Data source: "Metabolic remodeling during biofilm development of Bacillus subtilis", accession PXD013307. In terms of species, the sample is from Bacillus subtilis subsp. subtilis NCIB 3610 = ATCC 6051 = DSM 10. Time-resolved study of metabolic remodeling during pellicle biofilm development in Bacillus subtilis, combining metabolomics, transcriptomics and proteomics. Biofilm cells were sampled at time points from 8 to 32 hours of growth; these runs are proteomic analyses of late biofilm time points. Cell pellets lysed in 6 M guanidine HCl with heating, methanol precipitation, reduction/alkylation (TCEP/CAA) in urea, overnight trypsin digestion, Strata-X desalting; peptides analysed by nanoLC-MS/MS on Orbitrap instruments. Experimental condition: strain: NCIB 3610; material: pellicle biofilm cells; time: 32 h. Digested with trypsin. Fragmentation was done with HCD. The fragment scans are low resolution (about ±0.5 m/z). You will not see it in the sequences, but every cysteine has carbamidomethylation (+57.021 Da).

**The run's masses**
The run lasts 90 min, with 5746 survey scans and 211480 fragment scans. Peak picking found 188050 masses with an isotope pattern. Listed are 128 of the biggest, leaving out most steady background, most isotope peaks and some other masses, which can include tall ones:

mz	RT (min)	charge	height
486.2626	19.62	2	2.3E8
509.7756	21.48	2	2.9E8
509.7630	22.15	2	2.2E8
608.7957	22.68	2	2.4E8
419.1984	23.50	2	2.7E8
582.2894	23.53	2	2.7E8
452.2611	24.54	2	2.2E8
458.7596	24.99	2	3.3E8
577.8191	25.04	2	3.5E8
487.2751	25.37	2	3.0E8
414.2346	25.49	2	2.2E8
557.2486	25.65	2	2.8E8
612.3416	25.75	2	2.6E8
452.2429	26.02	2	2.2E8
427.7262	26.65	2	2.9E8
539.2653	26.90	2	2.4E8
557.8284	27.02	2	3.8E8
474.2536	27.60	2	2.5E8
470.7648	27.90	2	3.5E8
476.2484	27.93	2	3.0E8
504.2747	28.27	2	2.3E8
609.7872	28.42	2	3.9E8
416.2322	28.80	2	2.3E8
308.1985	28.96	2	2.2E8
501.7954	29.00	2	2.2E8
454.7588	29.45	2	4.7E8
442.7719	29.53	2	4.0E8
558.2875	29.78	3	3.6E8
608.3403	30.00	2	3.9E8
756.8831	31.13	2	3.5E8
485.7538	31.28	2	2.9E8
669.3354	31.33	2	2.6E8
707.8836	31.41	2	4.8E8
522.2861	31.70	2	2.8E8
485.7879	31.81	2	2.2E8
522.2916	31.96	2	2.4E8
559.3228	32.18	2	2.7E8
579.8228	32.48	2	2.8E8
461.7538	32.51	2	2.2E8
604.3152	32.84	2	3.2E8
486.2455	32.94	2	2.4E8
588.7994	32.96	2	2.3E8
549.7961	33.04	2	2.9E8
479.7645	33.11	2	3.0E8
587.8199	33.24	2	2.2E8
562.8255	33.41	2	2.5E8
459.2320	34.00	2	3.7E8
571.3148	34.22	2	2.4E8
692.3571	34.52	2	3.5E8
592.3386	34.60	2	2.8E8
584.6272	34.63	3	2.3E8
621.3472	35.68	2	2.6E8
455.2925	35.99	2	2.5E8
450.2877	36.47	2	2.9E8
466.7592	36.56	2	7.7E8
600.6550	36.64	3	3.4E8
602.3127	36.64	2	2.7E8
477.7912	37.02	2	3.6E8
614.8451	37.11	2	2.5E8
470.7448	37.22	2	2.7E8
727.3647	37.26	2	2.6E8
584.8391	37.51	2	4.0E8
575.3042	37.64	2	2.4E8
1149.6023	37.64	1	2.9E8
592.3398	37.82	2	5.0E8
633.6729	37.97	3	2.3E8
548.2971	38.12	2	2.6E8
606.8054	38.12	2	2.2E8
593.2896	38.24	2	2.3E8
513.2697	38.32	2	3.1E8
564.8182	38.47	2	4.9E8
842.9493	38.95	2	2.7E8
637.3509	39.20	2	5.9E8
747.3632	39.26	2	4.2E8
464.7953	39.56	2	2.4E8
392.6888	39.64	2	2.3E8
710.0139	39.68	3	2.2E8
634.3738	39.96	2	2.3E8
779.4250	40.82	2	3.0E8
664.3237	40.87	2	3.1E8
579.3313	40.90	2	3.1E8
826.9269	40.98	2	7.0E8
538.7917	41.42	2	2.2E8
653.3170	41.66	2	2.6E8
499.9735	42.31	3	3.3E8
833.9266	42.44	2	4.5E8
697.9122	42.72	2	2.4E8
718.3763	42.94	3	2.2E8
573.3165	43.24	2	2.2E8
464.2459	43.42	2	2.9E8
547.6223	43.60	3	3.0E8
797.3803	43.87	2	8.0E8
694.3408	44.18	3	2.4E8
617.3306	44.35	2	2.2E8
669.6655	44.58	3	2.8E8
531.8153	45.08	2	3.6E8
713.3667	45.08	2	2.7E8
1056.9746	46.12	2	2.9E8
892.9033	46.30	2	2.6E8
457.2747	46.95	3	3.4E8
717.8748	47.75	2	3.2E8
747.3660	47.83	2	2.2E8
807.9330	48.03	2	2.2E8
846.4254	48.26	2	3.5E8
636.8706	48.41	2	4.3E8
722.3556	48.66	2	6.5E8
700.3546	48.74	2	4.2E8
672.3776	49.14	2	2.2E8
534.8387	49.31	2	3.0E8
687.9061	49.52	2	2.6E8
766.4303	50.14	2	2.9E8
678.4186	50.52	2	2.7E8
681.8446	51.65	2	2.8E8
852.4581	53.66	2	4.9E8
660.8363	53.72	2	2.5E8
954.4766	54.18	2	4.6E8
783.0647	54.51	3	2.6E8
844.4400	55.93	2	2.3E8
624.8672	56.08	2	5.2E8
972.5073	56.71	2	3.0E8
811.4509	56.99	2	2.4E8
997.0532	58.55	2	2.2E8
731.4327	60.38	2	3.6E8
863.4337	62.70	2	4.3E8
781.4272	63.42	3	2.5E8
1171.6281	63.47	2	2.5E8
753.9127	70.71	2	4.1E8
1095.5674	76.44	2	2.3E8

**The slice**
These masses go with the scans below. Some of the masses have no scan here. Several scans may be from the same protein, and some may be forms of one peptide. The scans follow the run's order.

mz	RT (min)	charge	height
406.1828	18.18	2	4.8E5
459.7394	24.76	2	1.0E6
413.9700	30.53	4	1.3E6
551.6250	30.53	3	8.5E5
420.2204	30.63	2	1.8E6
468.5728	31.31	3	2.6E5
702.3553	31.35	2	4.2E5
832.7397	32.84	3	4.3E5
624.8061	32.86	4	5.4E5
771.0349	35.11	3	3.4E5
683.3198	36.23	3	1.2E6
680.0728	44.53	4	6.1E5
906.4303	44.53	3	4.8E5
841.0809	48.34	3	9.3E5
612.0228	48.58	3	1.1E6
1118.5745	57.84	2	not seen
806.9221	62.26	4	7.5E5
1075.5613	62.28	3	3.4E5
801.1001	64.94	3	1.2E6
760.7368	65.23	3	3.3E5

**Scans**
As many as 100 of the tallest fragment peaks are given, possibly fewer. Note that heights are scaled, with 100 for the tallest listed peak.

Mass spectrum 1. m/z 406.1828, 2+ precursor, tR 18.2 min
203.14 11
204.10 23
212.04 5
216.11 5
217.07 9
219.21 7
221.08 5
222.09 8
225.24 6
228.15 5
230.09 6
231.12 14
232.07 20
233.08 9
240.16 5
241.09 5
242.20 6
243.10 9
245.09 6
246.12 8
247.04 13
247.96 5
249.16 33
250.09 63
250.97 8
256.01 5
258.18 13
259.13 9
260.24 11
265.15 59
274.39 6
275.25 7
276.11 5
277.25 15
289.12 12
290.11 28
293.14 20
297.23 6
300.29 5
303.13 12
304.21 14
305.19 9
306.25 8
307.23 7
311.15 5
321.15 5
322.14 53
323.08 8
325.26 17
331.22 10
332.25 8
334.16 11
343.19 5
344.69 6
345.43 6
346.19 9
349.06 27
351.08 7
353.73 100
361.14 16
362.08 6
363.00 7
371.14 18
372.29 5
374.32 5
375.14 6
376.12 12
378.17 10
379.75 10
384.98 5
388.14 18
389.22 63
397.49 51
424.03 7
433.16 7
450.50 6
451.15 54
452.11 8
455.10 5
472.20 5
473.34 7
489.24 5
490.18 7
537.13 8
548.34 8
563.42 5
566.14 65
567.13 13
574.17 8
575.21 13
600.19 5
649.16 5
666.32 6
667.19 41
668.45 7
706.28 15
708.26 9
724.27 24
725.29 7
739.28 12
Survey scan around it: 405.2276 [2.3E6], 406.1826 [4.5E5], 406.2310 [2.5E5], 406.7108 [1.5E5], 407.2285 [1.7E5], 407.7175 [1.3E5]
Leading candidate: SGTDEFR
Confidence in the match: very strong, 98%
Source protein: Allantoinase (allB, O32137)
Peak identities:
| m/z | ion |
|---|---|
| 246.12 | b3 |
| 322.14 | y2 |
| 334.16 | y5^2 |
| 361.14 | b4 |
| 397.49 | prec-18^2 |
| 433.16 | y3-18 |
| 451.15 | y3 |
| 452.11 | y3+i |
| 472.20 | b5-18 |
| 490.18 | b5 |
| 566.14 | y4 |
| 567.13 | y4+i |
| 667.19 | y5 |
| 706.28 | y6-18 |
| 724.27 | y6 |
| 725.29 | y6+i |

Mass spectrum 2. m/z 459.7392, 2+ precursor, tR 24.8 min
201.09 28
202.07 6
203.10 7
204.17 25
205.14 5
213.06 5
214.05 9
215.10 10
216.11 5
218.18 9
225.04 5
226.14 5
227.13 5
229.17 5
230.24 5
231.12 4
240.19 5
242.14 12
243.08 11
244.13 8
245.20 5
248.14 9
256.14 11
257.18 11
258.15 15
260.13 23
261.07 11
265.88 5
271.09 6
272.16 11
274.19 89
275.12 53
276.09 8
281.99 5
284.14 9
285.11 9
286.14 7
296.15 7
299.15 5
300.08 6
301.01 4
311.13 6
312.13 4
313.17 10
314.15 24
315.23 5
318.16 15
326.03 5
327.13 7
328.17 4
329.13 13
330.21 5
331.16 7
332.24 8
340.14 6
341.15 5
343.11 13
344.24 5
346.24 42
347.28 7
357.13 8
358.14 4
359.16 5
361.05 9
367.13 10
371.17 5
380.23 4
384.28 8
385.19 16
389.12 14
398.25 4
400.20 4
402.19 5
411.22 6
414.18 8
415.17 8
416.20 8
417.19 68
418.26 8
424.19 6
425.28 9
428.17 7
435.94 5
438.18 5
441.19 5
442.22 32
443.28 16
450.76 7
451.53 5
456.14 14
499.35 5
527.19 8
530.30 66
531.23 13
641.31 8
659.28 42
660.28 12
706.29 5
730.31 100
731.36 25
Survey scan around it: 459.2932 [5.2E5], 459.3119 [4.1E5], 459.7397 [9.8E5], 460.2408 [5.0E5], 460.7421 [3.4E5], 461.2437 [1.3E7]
Leading candidate: GMAEIAAAGK
Confidence in the match: very strong, 99%
Source protein: Allantoinase (allB, O32137)
Peak identities:
| m/z | ion |
|---|---|
| 204.17 | y2 |
| 242.14 | b3-18 |
| 257.18 | y3-18 |
| 258.15 | y3-17 |
| 260.13 | b3 |
| 329.13 | y4-17 |
| 346.24 | y4 |
| 361.05 | a4 |
| 371.17 | b4-18 |
| 389.12 | b4 |
| 417.19 | y5 |
| 418.26 | y5+i |
| 530.30 | y6 |
| 531.23 | y6+i |
| 659.28 | y7 |
| 660.28 | y7+i |
| 730.31 | y8 |
| 731.36 | y8+i |

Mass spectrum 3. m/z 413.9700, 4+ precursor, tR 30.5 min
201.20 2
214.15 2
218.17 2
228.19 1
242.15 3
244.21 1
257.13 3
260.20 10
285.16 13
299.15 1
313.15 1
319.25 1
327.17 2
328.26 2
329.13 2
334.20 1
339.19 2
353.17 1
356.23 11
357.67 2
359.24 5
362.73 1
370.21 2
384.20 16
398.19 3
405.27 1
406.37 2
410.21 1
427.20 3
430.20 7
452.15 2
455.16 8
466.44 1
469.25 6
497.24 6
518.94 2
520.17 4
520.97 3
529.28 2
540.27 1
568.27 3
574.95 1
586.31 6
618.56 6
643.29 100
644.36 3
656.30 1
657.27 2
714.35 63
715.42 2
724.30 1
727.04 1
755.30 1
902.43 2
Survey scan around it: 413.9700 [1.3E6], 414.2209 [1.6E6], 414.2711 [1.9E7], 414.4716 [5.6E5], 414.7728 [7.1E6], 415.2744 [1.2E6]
Leading candidate: VTGCPVHFVHISTAK
Confidence in the match: strong, 90%
Source protein: Allantoinase (allB, O32137)
Peak identities:
| m/z | ion |
|---|---|
| 260.20 | y5^2 |
| 406.37 | y4 |
| 497.24 | b5-18 |
| 520.17 | y9^2 |
| 586.31 | a6 |
| 618.56 | y11^2 |

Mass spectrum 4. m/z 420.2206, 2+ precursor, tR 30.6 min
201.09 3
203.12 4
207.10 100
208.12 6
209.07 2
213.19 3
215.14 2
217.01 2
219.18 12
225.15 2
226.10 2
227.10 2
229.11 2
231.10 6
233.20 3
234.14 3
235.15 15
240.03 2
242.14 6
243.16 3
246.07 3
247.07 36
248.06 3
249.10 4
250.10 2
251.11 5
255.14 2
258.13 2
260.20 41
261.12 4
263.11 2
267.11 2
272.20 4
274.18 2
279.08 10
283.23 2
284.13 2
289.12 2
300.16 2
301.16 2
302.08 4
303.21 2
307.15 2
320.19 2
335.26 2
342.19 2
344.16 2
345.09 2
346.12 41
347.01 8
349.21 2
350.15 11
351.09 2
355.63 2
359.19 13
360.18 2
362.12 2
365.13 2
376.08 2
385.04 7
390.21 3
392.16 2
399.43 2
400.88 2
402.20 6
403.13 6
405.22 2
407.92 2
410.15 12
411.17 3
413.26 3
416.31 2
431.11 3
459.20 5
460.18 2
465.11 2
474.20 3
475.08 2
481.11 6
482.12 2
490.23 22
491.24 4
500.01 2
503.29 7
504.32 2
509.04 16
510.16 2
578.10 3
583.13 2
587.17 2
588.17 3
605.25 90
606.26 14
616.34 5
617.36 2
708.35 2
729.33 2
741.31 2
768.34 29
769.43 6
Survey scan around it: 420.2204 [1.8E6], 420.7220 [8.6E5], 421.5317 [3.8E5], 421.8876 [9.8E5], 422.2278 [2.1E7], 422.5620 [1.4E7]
Leading candidate: AYDMVIK
Confidence in the match: very strong, 99%
Source protein: Allantoinase (allB, O32137)
Peak identities:
| m/z | ion |
|---|---|
| 207.10 | a2 |
| 235.15 | b2 |
| 242.14 | y2-18 |
| 260.20 | y2 |
| 342.19 | y3-17 |
| 350.15 | b3 |
| 351.09 | b3+i |
| 359.19 | y3 |
| 360.18 | y3+i |
| 481.11 | b4 |
| 482.12 | b4+i |
| 490.23 | y4 |
| 491.24 | y4+i |
| 605.25 | y5 |
| 606.26 | y5+i |
| 768.34 | y6 |
| 769.43 | y6+i |

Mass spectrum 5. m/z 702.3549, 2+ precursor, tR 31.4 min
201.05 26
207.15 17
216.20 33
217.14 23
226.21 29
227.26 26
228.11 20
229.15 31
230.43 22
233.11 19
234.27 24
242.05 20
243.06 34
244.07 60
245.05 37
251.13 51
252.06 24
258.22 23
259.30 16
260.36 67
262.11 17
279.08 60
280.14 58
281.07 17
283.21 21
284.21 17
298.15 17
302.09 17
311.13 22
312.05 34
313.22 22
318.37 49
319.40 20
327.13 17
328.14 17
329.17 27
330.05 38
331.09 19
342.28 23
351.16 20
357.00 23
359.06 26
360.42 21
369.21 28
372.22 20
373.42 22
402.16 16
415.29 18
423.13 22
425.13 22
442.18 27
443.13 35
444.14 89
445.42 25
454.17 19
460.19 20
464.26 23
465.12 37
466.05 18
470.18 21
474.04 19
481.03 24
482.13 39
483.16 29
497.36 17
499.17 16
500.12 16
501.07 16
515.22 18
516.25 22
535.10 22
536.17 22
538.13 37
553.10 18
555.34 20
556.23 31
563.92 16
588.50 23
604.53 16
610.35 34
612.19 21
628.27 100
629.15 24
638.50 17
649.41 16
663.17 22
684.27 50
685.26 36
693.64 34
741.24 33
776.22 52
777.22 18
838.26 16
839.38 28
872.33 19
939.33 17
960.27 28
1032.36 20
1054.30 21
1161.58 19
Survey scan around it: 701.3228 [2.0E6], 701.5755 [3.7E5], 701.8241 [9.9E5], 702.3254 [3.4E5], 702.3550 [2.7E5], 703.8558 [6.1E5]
Leading candidate: KNECMLPSPSIK
Confidence in the match: very strong, 99%
Source protein: Uncharacterized protein YuxK (yuxK, P40761)
Peak identities:
| m/z | ion |
|---|---|
| 242.05 | y2-18 |
| 243.06 | b2 |
| 329.17 | y3-18 |
| 372.22 | b3 |
| 444.14 | y4 |
| 628.27 | y6 |
| 629.15 | y6+i |
| 663.17 | b5 |
| 693.64 | prec-18^2 |
| 741.24 | y7 |
| 776.22 | b6 |
| 777.22 | b6+i |
| 872.33 | y8 |
| 960.27 | b8 |
| 1032.36 | y9 |
| 1161.58 | y10 |

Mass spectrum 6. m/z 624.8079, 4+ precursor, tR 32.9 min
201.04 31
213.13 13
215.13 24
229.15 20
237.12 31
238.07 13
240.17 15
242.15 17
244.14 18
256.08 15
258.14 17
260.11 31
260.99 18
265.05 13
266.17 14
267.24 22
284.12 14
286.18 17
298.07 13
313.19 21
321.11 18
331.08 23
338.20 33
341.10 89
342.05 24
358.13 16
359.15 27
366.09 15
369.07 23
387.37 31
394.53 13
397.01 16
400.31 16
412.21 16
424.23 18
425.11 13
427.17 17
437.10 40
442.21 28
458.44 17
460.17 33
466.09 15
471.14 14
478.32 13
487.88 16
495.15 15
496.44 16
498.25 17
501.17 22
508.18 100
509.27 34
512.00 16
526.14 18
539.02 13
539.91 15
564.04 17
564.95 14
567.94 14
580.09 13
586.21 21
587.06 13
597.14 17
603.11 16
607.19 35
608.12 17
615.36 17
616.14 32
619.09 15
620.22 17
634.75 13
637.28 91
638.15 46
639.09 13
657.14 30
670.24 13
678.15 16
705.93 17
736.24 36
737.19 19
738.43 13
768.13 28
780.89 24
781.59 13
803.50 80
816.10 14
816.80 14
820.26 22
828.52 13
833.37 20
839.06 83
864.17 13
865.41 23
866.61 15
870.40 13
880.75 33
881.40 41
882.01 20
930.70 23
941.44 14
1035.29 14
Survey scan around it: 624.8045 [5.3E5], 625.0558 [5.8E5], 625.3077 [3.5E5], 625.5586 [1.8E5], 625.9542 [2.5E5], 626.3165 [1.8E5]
Leading candidate: GKVDADAYAASRPEEAEVEAVYR
Confidence in the match: very strong, 99%
Source protein: Allantoinase (allB, O32137)
Peak identities:
| m/z | ion |
|---|---|
| 338.20 | y2 |
| 437.10 | y3 |
| 471.14 | b5 |
| 508.18 | y4 |
| 509.27 | y4+i |
| 586.21 | b6 |
| 603.11 | b12^2 |
| 637.28 | y5 |
| 638.15 | y5+i |
| 657.14 | b7 |
| 736.24 | y6 |
| 737.19 | y6+i |
| 780.89 | b15^2 |
| 803.50 | y14^2 |
| 820.26 | b8 |
| 839.06 | y15^2 |
| 865.41 | y7 |
| 881.40 | b17^2 |

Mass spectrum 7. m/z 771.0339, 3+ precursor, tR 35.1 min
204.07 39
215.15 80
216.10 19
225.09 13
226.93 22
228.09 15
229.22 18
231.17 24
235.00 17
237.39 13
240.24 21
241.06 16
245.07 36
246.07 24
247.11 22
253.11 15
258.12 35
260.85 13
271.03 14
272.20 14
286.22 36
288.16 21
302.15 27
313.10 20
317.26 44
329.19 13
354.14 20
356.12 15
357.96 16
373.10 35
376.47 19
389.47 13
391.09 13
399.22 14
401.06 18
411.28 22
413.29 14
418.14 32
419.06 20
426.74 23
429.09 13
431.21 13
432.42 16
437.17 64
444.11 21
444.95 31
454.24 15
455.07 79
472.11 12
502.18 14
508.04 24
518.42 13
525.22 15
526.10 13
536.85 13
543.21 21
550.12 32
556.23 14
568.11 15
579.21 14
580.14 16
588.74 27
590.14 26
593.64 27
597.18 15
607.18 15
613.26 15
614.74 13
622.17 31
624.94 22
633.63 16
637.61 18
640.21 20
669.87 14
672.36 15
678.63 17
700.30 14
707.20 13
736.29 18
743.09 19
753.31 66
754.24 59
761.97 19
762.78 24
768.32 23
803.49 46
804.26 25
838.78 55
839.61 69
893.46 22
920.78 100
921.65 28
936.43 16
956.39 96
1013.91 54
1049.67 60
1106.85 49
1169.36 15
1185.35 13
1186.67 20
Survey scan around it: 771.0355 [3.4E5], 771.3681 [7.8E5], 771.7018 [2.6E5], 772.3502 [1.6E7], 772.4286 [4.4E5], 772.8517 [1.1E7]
Compared with scan 6, this peptide measures about 185.12 Da lighter. Recurring here: scan 6's y3, y6, y14^2 and y15^2. Moved by the same mass: that scan's b5 to 286.22 (b3 here), b6 to 401.06 (b4 here), b7 to 472.11 (b5 here).
Leading candidate: VDADAYAASRPEEAEVEAVYR
Confidence in the match: very strong, 99%
Source protein: Allantoinase (allB, O32137)
Peak identities:
| m/z | ion |
|---|---|
| 215.15 | b2 |
| 258.12 | a3 |
| 286.22 | b3 |
| 401.06 | b4 |
| 437.17 | y3 |
| 454.24 | b5-18 |
| 472.11 | b5 |
| 736.29 | y6 |
| 803.49 | y14^2 |
| 838.78 | y15^2 |
| 920.78 | y16^2 |
| 936.43 | y8 |
| 956.39 | y17^2 |
| 1013.91 | y18^2 |
| 1106.85 | y20^2 |

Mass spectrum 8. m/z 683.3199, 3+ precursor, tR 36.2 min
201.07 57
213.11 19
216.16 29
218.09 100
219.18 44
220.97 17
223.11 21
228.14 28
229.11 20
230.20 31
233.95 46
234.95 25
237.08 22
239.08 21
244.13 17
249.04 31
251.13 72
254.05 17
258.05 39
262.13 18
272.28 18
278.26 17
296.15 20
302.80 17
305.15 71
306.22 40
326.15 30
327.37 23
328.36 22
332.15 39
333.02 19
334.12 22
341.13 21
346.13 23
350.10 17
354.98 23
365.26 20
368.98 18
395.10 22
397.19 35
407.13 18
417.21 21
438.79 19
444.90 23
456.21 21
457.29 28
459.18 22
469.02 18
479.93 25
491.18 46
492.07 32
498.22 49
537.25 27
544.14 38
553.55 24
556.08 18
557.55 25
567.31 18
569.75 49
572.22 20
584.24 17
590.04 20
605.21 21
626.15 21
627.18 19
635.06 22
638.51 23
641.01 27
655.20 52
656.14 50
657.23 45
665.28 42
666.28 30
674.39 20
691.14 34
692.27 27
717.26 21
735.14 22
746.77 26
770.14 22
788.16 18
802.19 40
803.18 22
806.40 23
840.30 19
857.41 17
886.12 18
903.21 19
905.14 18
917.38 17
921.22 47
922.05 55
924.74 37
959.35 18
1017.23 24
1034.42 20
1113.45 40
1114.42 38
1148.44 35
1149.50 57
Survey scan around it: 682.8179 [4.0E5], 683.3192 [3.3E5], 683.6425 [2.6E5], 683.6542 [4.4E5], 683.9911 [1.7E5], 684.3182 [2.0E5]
Leading candidate: SIYEGHTFPCSISATYSK
Confidence in the match: moderate, 70%
Source protein: Allantoinase (allB, O32137), if the peptide is right
Peak identities:
| m/z | ion |
|---|---|
| 201.07 | b2 |
| 233.95 | y2 |
| 346.13 | b3-18 |
| 397.19 | y3 |
| 498.22 | y4 |
| 917.38 | b8-18 |
| 924.74 | y16^2 |
| 1113.45 | y10 |

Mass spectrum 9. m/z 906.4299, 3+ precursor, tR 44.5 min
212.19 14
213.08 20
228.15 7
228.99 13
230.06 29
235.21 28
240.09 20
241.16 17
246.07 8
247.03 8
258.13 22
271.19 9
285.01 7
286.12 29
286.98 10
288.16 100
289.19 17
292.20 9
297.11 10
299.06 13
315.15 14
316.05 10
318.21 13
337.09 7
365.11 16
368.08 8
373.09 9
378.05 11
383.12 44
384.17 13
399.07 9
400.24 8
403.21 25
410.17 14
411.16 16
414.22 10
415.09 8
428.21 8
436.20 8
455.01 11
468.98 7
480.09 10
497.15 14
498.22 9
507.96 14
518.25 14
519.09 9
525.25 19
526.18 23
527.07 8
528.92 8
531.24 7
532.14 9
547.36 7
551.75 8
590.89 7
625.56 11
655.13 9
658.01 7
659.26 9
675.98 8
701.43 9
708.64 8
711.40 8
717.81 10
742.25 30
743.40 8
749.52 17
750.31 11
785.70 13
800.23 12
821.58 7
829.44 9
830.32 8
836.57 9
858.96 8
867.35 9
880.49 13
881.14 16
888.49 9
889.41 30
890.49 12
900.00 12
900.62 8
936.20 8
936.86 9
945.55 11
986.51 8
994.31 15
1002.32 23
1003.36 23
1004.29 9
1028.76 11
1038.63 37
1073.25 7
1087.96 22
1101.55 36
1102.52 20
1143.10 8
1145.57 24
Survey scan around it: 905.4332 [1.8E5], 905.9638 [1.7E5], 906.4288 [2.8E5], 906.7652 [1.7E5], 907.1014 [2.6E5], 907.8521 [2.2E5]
Leading candidate: QEGLDVSVETCPHYVLFSHDDLR isolated at M+1
Confidence in the match: very strong, 99%
Source protein: Allantoinase (allB, O32137)
Peak identities:
| m/z | ion |
|---|---|
| 230.06 | a2 |
| 240.09 | b2-18 |
| 258.13 | b2 |
| 271.19 | y2-17 |
| 288.16 | y2 |
| 297.11 | b3-18 |
| 315.15 | b3 |
| 403.21 | y3 |
| 410.17 | b4-18 |
| 411.16 | b4-17 |
| 428.21 | b4 |
| 518.25 | y4 |
| 525.25 | b5-18 |
| 526.18 | b5-17 |
| 527.07 | b5-17+i |
| 701.43 | y11^2 |
| 711.40 | b7-18 |
| 742.25 | y6 |
| 743.40 | y6+i |
| 880.49 | y14^2 |
| 889.41 | y7 |
| 890.49 | y7+i |
| 1087.96 | y18^2 |
| 1101.55 | y9 |
| 1102.52 | y9+i |

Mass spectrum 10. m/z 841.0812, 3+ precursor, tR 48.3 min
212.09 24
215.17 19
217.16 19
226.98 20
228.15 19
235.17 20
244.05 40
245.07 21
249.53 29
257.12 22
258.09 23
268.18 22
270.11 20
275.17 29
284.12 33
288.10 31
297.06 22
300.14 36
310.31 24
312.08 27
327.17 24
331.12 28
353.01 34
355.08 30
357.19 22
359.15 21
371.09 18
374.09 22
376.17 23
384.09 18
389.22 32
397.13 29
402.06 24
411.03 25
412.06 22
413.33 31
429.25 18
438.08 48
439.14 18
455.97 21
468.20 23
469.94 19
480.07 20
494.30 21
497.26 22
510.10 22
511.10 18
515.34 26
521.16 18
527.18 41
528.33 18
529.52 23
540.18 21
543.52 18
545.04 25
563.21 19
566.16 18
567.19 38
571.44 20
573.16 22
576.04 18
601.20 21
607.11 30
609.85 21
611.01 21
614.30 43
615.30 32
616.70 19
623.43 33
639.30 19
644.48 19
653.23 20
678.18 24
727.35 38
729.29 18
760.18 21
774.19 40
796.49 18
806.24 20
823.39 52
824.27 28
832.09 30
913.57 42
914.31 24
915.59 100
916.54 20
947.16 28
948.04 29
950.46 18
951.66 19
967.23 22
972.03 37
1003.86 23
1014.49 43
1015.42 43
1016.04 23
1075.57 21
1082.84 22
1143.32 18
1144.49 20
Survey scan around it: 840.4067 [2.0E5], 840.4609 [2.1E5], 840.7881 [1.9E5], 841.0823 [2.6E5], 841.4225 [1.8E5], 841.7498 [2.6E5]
Leading candidate: SGLPTDRFDSFVFIEDGQVYTK
Confidence in the match: strong, 85%
Source protein: Uncharacterized protein YuxK (yuxK, P40761)
Peak identities:
| m/z | ion |
|---|---|
| 258.09 | b3 |
| 355.08 | b4 |
| 411.03 | y3 |
| 510.10 | y4 |
| 727.35 | b7 |

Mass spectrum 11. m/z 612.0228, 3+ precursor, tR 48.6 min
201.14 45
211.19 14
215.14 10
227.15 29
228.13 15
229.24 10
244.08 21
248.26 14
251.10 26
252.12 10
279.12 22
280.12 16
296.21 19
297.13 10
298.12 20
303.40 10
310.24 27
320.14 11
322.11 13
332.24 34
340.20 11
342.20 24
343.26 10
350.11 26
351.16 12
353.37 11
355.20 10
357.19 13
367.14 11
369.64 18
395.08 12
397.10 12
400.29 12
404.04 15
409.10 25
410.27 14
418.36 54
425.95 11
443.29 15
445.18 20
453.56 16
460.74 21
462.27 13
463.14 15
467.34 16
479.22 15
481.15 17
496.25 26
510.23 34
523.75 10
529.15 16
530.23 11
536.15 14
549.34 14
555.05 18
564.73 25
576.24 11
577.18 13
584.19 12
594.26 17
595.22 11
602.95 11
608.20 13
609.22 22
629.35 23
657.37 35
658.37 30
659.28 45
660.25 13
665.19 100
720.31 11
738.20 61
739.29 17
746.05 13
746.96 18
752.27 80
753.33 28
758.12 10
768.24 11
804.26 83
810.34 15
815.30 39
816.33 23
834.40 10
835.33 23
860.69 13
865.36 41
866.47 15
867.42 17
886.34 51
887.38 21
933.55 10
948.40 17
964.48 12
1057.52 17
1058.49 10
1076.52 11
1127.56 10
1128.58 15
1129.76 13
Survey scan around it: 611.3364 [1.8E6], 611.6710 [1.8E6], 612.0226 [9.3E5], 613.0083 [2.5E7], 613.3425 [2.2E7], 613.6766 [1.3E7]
Leading candidate: no reliable match

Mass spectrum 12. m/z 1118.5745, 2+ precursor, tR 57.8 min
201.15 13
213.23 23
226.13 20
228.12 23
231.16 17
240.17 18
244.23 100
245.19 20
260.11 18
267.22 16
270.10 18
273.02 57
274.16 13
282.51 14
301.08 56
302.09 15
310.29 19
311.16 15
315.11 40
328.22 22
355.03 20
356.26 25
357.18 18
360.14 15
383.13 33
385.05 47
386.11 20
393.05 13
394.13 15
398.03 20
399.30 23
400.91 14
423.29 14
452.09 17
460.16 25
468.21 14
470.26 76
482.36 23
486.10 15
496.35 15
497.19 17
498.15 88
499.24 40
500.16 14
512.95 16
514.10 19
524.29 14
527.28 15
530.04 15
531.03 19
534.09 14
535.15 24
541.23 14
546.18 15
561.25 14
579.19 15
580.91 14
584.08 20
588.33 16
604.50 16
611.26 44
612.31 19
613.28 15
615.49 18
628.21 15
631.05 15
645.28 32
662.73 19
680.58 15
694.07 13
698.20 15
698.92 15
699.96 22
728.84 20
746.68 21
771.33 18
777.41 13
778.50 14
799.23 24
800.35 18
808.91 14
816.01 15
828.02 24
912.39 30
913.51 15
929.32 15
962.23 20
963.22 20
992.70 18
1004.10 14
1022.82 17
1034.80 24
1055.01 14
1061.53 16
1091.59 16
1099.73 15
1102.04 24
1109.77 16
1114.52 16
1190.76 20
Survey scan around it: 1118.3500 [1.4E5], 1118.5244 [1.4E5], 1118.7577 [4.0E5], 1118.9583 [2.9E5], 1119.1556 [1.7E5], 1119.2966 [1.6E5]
Leading candidate: DPDGLISFTSLQSETGQSLLK
Confidence in the match: very strong, 99%
Source protein: Uncharacterized protein YuxK (yuxK, P40761)
Peak identities:
| m/z | ion |
|---|---|
| 260.11 | y2 |
| 328.22 | b3 |
| 385.05 | b4 |
| 460.16 | y4 |
| 470.26 | a5 |
| 498.15 | b5 |
| 499.24 | b5+i |
| 588.33 | y5 |
| 611.26 | b6 |
| 612.31 | b6+i |
| 645.28 | y6 |
| 698.20 | b7 |
| 1109.77 | prec-18^2 |

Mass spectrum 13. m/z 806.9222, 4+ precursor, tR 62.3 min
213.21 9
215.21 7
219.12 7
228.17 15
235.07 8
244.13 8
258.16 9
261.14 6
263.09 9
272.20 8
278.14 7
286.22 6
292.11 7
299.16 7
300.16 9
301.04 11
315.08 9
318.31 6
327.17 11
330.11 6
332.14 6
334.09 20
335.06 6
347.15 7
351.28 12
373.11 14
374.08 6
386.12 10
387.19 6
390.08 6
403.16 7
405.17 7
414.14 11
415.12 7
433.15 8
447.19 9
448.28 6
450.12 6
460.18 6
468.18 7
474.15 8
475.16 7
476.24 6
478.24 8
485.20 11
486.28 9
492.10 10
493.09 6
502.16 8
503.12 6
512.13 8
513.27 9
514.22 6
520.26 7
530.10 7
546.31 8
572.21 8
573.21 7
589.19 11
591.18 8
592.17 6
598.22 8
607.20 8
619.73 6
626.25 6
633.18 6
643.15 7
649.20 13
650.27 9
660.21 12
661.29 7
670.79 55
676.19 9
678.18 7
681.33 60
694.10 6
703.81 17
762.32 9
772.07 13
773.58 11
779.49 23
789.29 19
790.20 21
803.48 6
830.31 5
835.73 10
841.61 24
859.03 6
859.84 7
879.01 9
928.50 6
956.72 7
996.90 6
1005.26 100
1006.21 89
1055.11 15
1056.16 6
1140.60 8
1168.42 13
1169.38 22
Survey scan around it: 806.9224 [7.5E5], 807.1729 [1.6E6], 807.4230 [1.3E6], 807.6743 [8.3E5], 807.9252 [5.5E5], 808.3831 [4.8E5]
Leading candidate: SAVDFALWGGLVPGHIEDIRPMAEAGAIGFK
Confidence in the match: very strong, 99%
Source protein: Allantoinase (allB, O32137)
Peak identities:
| m/z | ion |
|---|---|
| 258.16 | b3 |
| 334.09 | y3-17 |
| 351.28 | y3 |
| 373.11 | b4 |
| 447.19 | y4-17 |
| 520.26 | b5 |
| 546.31 | y11^2 |
| 591.18 | b6 |
| 670.79 | y19^3 |
| 681.33 | y13^2 |
| 956.72 | y18^2 |
| 1005.26 | y19^2 |
| 1168.42 | y23^2 |

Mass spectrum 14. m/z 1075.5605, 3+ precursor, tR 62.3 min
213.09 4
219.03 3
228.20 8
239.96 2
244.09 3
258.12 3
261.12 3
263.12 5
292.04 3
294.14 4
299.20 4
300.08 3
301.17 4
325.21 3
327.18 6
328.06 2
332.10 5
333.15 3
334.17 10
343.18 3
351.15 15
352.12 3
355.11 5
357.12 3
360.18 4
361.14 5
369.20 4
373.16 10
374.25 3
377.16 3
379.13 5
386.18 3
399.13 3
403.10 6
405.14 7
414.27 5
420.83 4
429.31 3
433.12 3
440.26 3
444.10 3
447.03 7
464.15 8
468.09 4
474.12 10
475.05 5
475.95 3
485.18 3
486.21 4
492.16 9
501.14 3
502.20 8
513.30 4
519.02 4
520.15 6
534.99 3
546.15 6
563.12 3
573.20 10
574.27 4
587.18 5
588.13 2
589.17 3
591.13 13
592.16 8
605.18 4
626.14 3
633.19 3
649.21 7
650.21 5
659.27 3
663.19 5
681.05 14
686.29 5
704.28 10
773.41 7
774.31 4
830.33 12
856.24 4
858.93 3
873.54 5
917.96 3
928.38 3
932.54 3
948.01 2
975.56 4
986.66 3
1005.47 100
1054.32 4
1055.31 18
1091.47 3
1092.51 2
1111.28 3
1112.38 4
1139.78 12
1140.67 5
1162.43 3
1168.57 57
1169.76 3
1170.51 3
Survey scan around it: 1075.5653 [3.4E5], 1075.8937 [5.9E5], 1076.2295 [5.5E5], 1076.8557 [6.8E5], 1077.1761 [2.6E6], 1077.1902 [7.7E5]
The same neutral mass as scan 13, at another charge and at about the same time. The peaks in common include scan 13's b3, b4, b5, b6, y3, y13^2, y19^2 and y23^2.
Leading candidate: SAVDFALWGGLVPGHIEDIRPMAEAGAIGFK
Confidence in the match: very strong, 99%
Source protein: Allantoinase (allB, O32137)
Peak identities:
| m/z | ion |
|---|---|
| 258.12 | b3 |
| 294.14 | y2 |
| 334.17 | y3-17 |
| 351.15 | y3 |
| 352.12 | y3+i |
| 355.11 | b4-18 |
| 373.16 | b4 |
| 374.25 | b4+i |
| 464.15 | y4 |
| 474.12 | b9^2 |
| 492.16 | a5 |
| 520.15 | b5 |
| 573.20 | b6-18 |
| 591.13 | b6 |
| 663.19 | y7 |
| 681.05 | y13^2 |
| 704.28 | b7 |
| 1005.47 | y19^2 |
| 1091.47 | y11 |
| 1139.78 | y22^2 |
| 1168.57 | y23^2 |

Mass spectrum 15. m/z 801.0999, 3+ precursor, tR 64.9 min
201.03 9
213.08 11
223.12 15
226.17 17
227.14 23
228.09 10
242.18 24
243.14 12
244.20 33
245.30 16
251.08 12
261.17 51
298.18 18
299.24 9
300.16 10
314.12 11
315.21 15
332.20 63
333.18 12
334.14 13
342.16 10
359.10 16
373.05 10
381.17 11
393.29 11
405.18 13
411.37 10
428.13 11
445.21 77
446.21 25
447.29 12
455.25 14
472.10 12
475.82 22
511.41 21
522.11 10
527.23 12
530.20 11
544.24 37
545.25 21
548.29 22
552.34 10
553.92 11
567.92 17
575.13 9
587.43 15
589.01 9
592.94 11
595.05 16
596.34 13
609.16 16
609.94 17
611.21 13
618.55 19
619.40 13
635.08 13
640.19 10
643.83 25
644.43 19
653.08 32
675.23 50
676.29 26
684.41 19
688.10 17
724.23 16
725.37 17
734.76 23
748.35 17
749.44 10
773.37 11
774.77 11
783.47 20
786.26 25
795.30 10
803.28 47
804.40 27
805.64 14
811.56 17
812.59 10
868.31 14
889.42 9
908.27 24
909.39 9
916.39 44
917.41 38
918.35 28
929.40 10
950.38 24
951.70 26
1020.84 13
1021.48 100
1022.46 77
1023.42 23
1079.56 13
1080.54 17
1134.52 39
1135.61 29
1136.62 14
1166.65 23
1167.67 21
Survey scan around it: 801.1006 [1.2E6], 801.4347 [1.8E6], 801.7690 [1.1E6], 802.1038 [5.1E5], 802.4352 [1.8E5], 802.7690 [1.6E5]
Leading candidate: ILALHAESDAITSYLQMVLANK
Confidence in the match: very strong, 99%
Source protein: Allantoinase (allB, O32137)
Peak identities:
| m/z | ion |
|---|---|
| 227.14 | b2 |
| 261.17 | y2 |
| 298.18 | b3 |
| 314.12 | y3-18 |
| 332.20 | y3 |
| 445.21 | y4 |
| 446.21 | y4+i |
| 475.82 | b9^2 |
| 511.41 | b10^2 |
| 544.24 | y5 |
| 548.29 | b5 |
| 567.92 | b11^2 |
| 618.55 | b12^2 |
| 675.23 | y6 |
| 676.29 | y6+i |
| 748.35 | b7 |
| 749.44 | b7+i |
| 795.30 | prec-18^3 |
| 803.28 | y7 |
| 804.40 | y7+i |
| 916.39 | y8 |
| 929.40 | b17^2 |
| 950.38 | b9 |
| 1021.48 | b10 |
| 1022.46 | b10+i |
| 1079.56 | y9 |
| 1134.52 | b11 |
| 1135.61 | b11+i |
| 1166.65 | y10 |
| 1167.67 | y10+i |

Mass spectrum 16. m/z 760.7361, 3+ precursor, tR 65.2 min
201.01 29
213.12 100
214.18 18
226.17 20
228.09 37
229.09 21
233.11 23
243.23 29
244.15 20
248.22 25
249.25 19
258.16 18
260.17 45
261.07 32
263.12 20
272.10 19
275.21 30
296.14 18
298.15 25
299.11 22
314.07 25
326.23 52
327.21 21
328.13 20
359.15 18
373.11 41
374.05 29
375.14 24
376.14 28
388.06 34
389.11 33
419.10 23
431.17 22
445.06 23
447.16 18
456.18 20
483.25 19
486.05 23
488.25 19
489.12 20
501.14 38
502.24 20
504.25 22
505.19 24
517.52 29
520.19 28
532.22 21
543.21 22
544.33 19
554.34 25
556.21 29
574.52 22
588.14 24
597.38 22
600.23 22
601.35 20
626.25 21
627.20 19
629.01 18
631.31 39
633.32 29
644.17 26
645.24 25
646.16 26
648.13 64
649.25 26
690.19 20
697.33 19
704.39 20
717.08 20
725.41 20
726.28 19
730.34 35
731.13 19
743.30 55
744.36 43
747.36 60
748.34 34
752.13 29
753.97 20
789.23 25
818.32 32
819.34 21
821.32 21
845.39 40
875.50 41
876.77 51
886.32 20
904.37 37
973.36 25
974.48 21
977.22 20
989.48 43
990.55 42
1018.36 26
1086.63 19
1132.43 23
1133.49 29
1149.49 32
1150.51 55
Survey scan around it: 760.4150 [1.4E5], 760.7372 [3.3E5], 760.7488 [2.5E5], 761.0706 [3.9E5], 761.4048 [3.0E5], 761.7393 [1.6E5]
Leading candidate: VLLFDGVCNLCNGAVQFIIK
Confidence in the match: very strong, 99%
Source protein: Uncharacterized protein YuxK (yuxK, P40761)
Peak identities:
| m/z | ion |
|---|---|
| 213.12 | b2 |
| 260.17 | y2 |
| 298.15 | a3 |
| 326.23 | b3 |
| 373.11 | y3 |
| 520.19 | y4 |
| 646.16 | b11^2 |
| 747.36 | y6 |
| 748.34 | y6+i |
| 818.32 | y14^2 or y7 |
| 875.50 | y8 |
| 886.32 | b8-18 |
| 904.37 | b8 or y16^2 |
| 989.48 | y9 |
| 1018.36 | b9 |
| 1149.49 | y10 |

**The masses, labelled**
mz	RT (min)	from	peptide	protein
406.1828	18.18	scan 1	SGTDEFR	allB
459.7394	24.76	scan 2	GMAEIAAAGK	allB
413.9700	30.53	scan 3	VTGCPVHFVHISTAK	allB
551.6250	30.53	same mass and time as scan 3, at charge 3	VTGCPVHFVHISTAK	allB
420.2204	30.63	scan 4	AYDMVIK	allB
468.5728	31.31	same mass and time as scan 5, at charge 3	KNECMLPSPSIK	yuxK
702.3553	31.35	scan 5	KNECMLPSPSIK	yuxK
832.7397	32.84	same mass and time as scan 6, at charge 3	GKVDADAYAASRPEEAEVEAVYR	allB
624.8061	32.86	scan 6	GKVDADAYAASRPEEAEVEAVYR	allB
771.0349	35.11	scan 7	VDADAYAASRPEEAEVEAVYR	allB
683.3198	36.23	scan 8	SIYEGHTFPCSISATYSK (uncertain)	allB, if the peptide is right
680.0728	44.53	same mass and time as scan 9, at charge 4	QEGLDVSVETCPHYVLFSHDDLR isolated at M+1	allB
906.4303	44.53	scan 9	QEGLDVSVETCPHYVLFSHDDLR isolated at M+1	allB
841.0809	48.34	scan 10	SGLPTDRFDSFVFIEDGQVYTK	yuxK
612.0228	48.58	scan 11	no label	-
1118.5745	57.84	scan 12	DPDGLISFTSLQSETGQSLLK	yuxK
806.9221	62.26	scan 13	SAVDFALWGGLVPGHIEDIRPMAEAGAIGFK	allB
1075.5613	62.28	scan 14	SAVDFALWGGLVPGHIEDIRPMAEAGAIGFK	allB
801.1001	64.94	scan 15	ILALHAESDAITSYLQMVLANK	allB
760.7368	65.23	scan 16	VLLFDGVCNLCNGAVQFIIK	yuxK

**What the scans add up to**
- Scans 1, 2, 3, 4, 6, 7, 9, 13, 14 and 15: 9 peptides of Allantoinase (allB, O32137). These scans cover residues 2-8, 117-147, 153-159, 169-223, 230-244 and 254-276 of its 446 residues. Scan 8 may belong here too.
- Scans 5, 10, 12 and 16: 4 peptides of Uncharacterized protein YuxK (yuxK, P40761). These scans cover residues 10-29, 31-51, 53-74 and 121-132 of its 137 residues.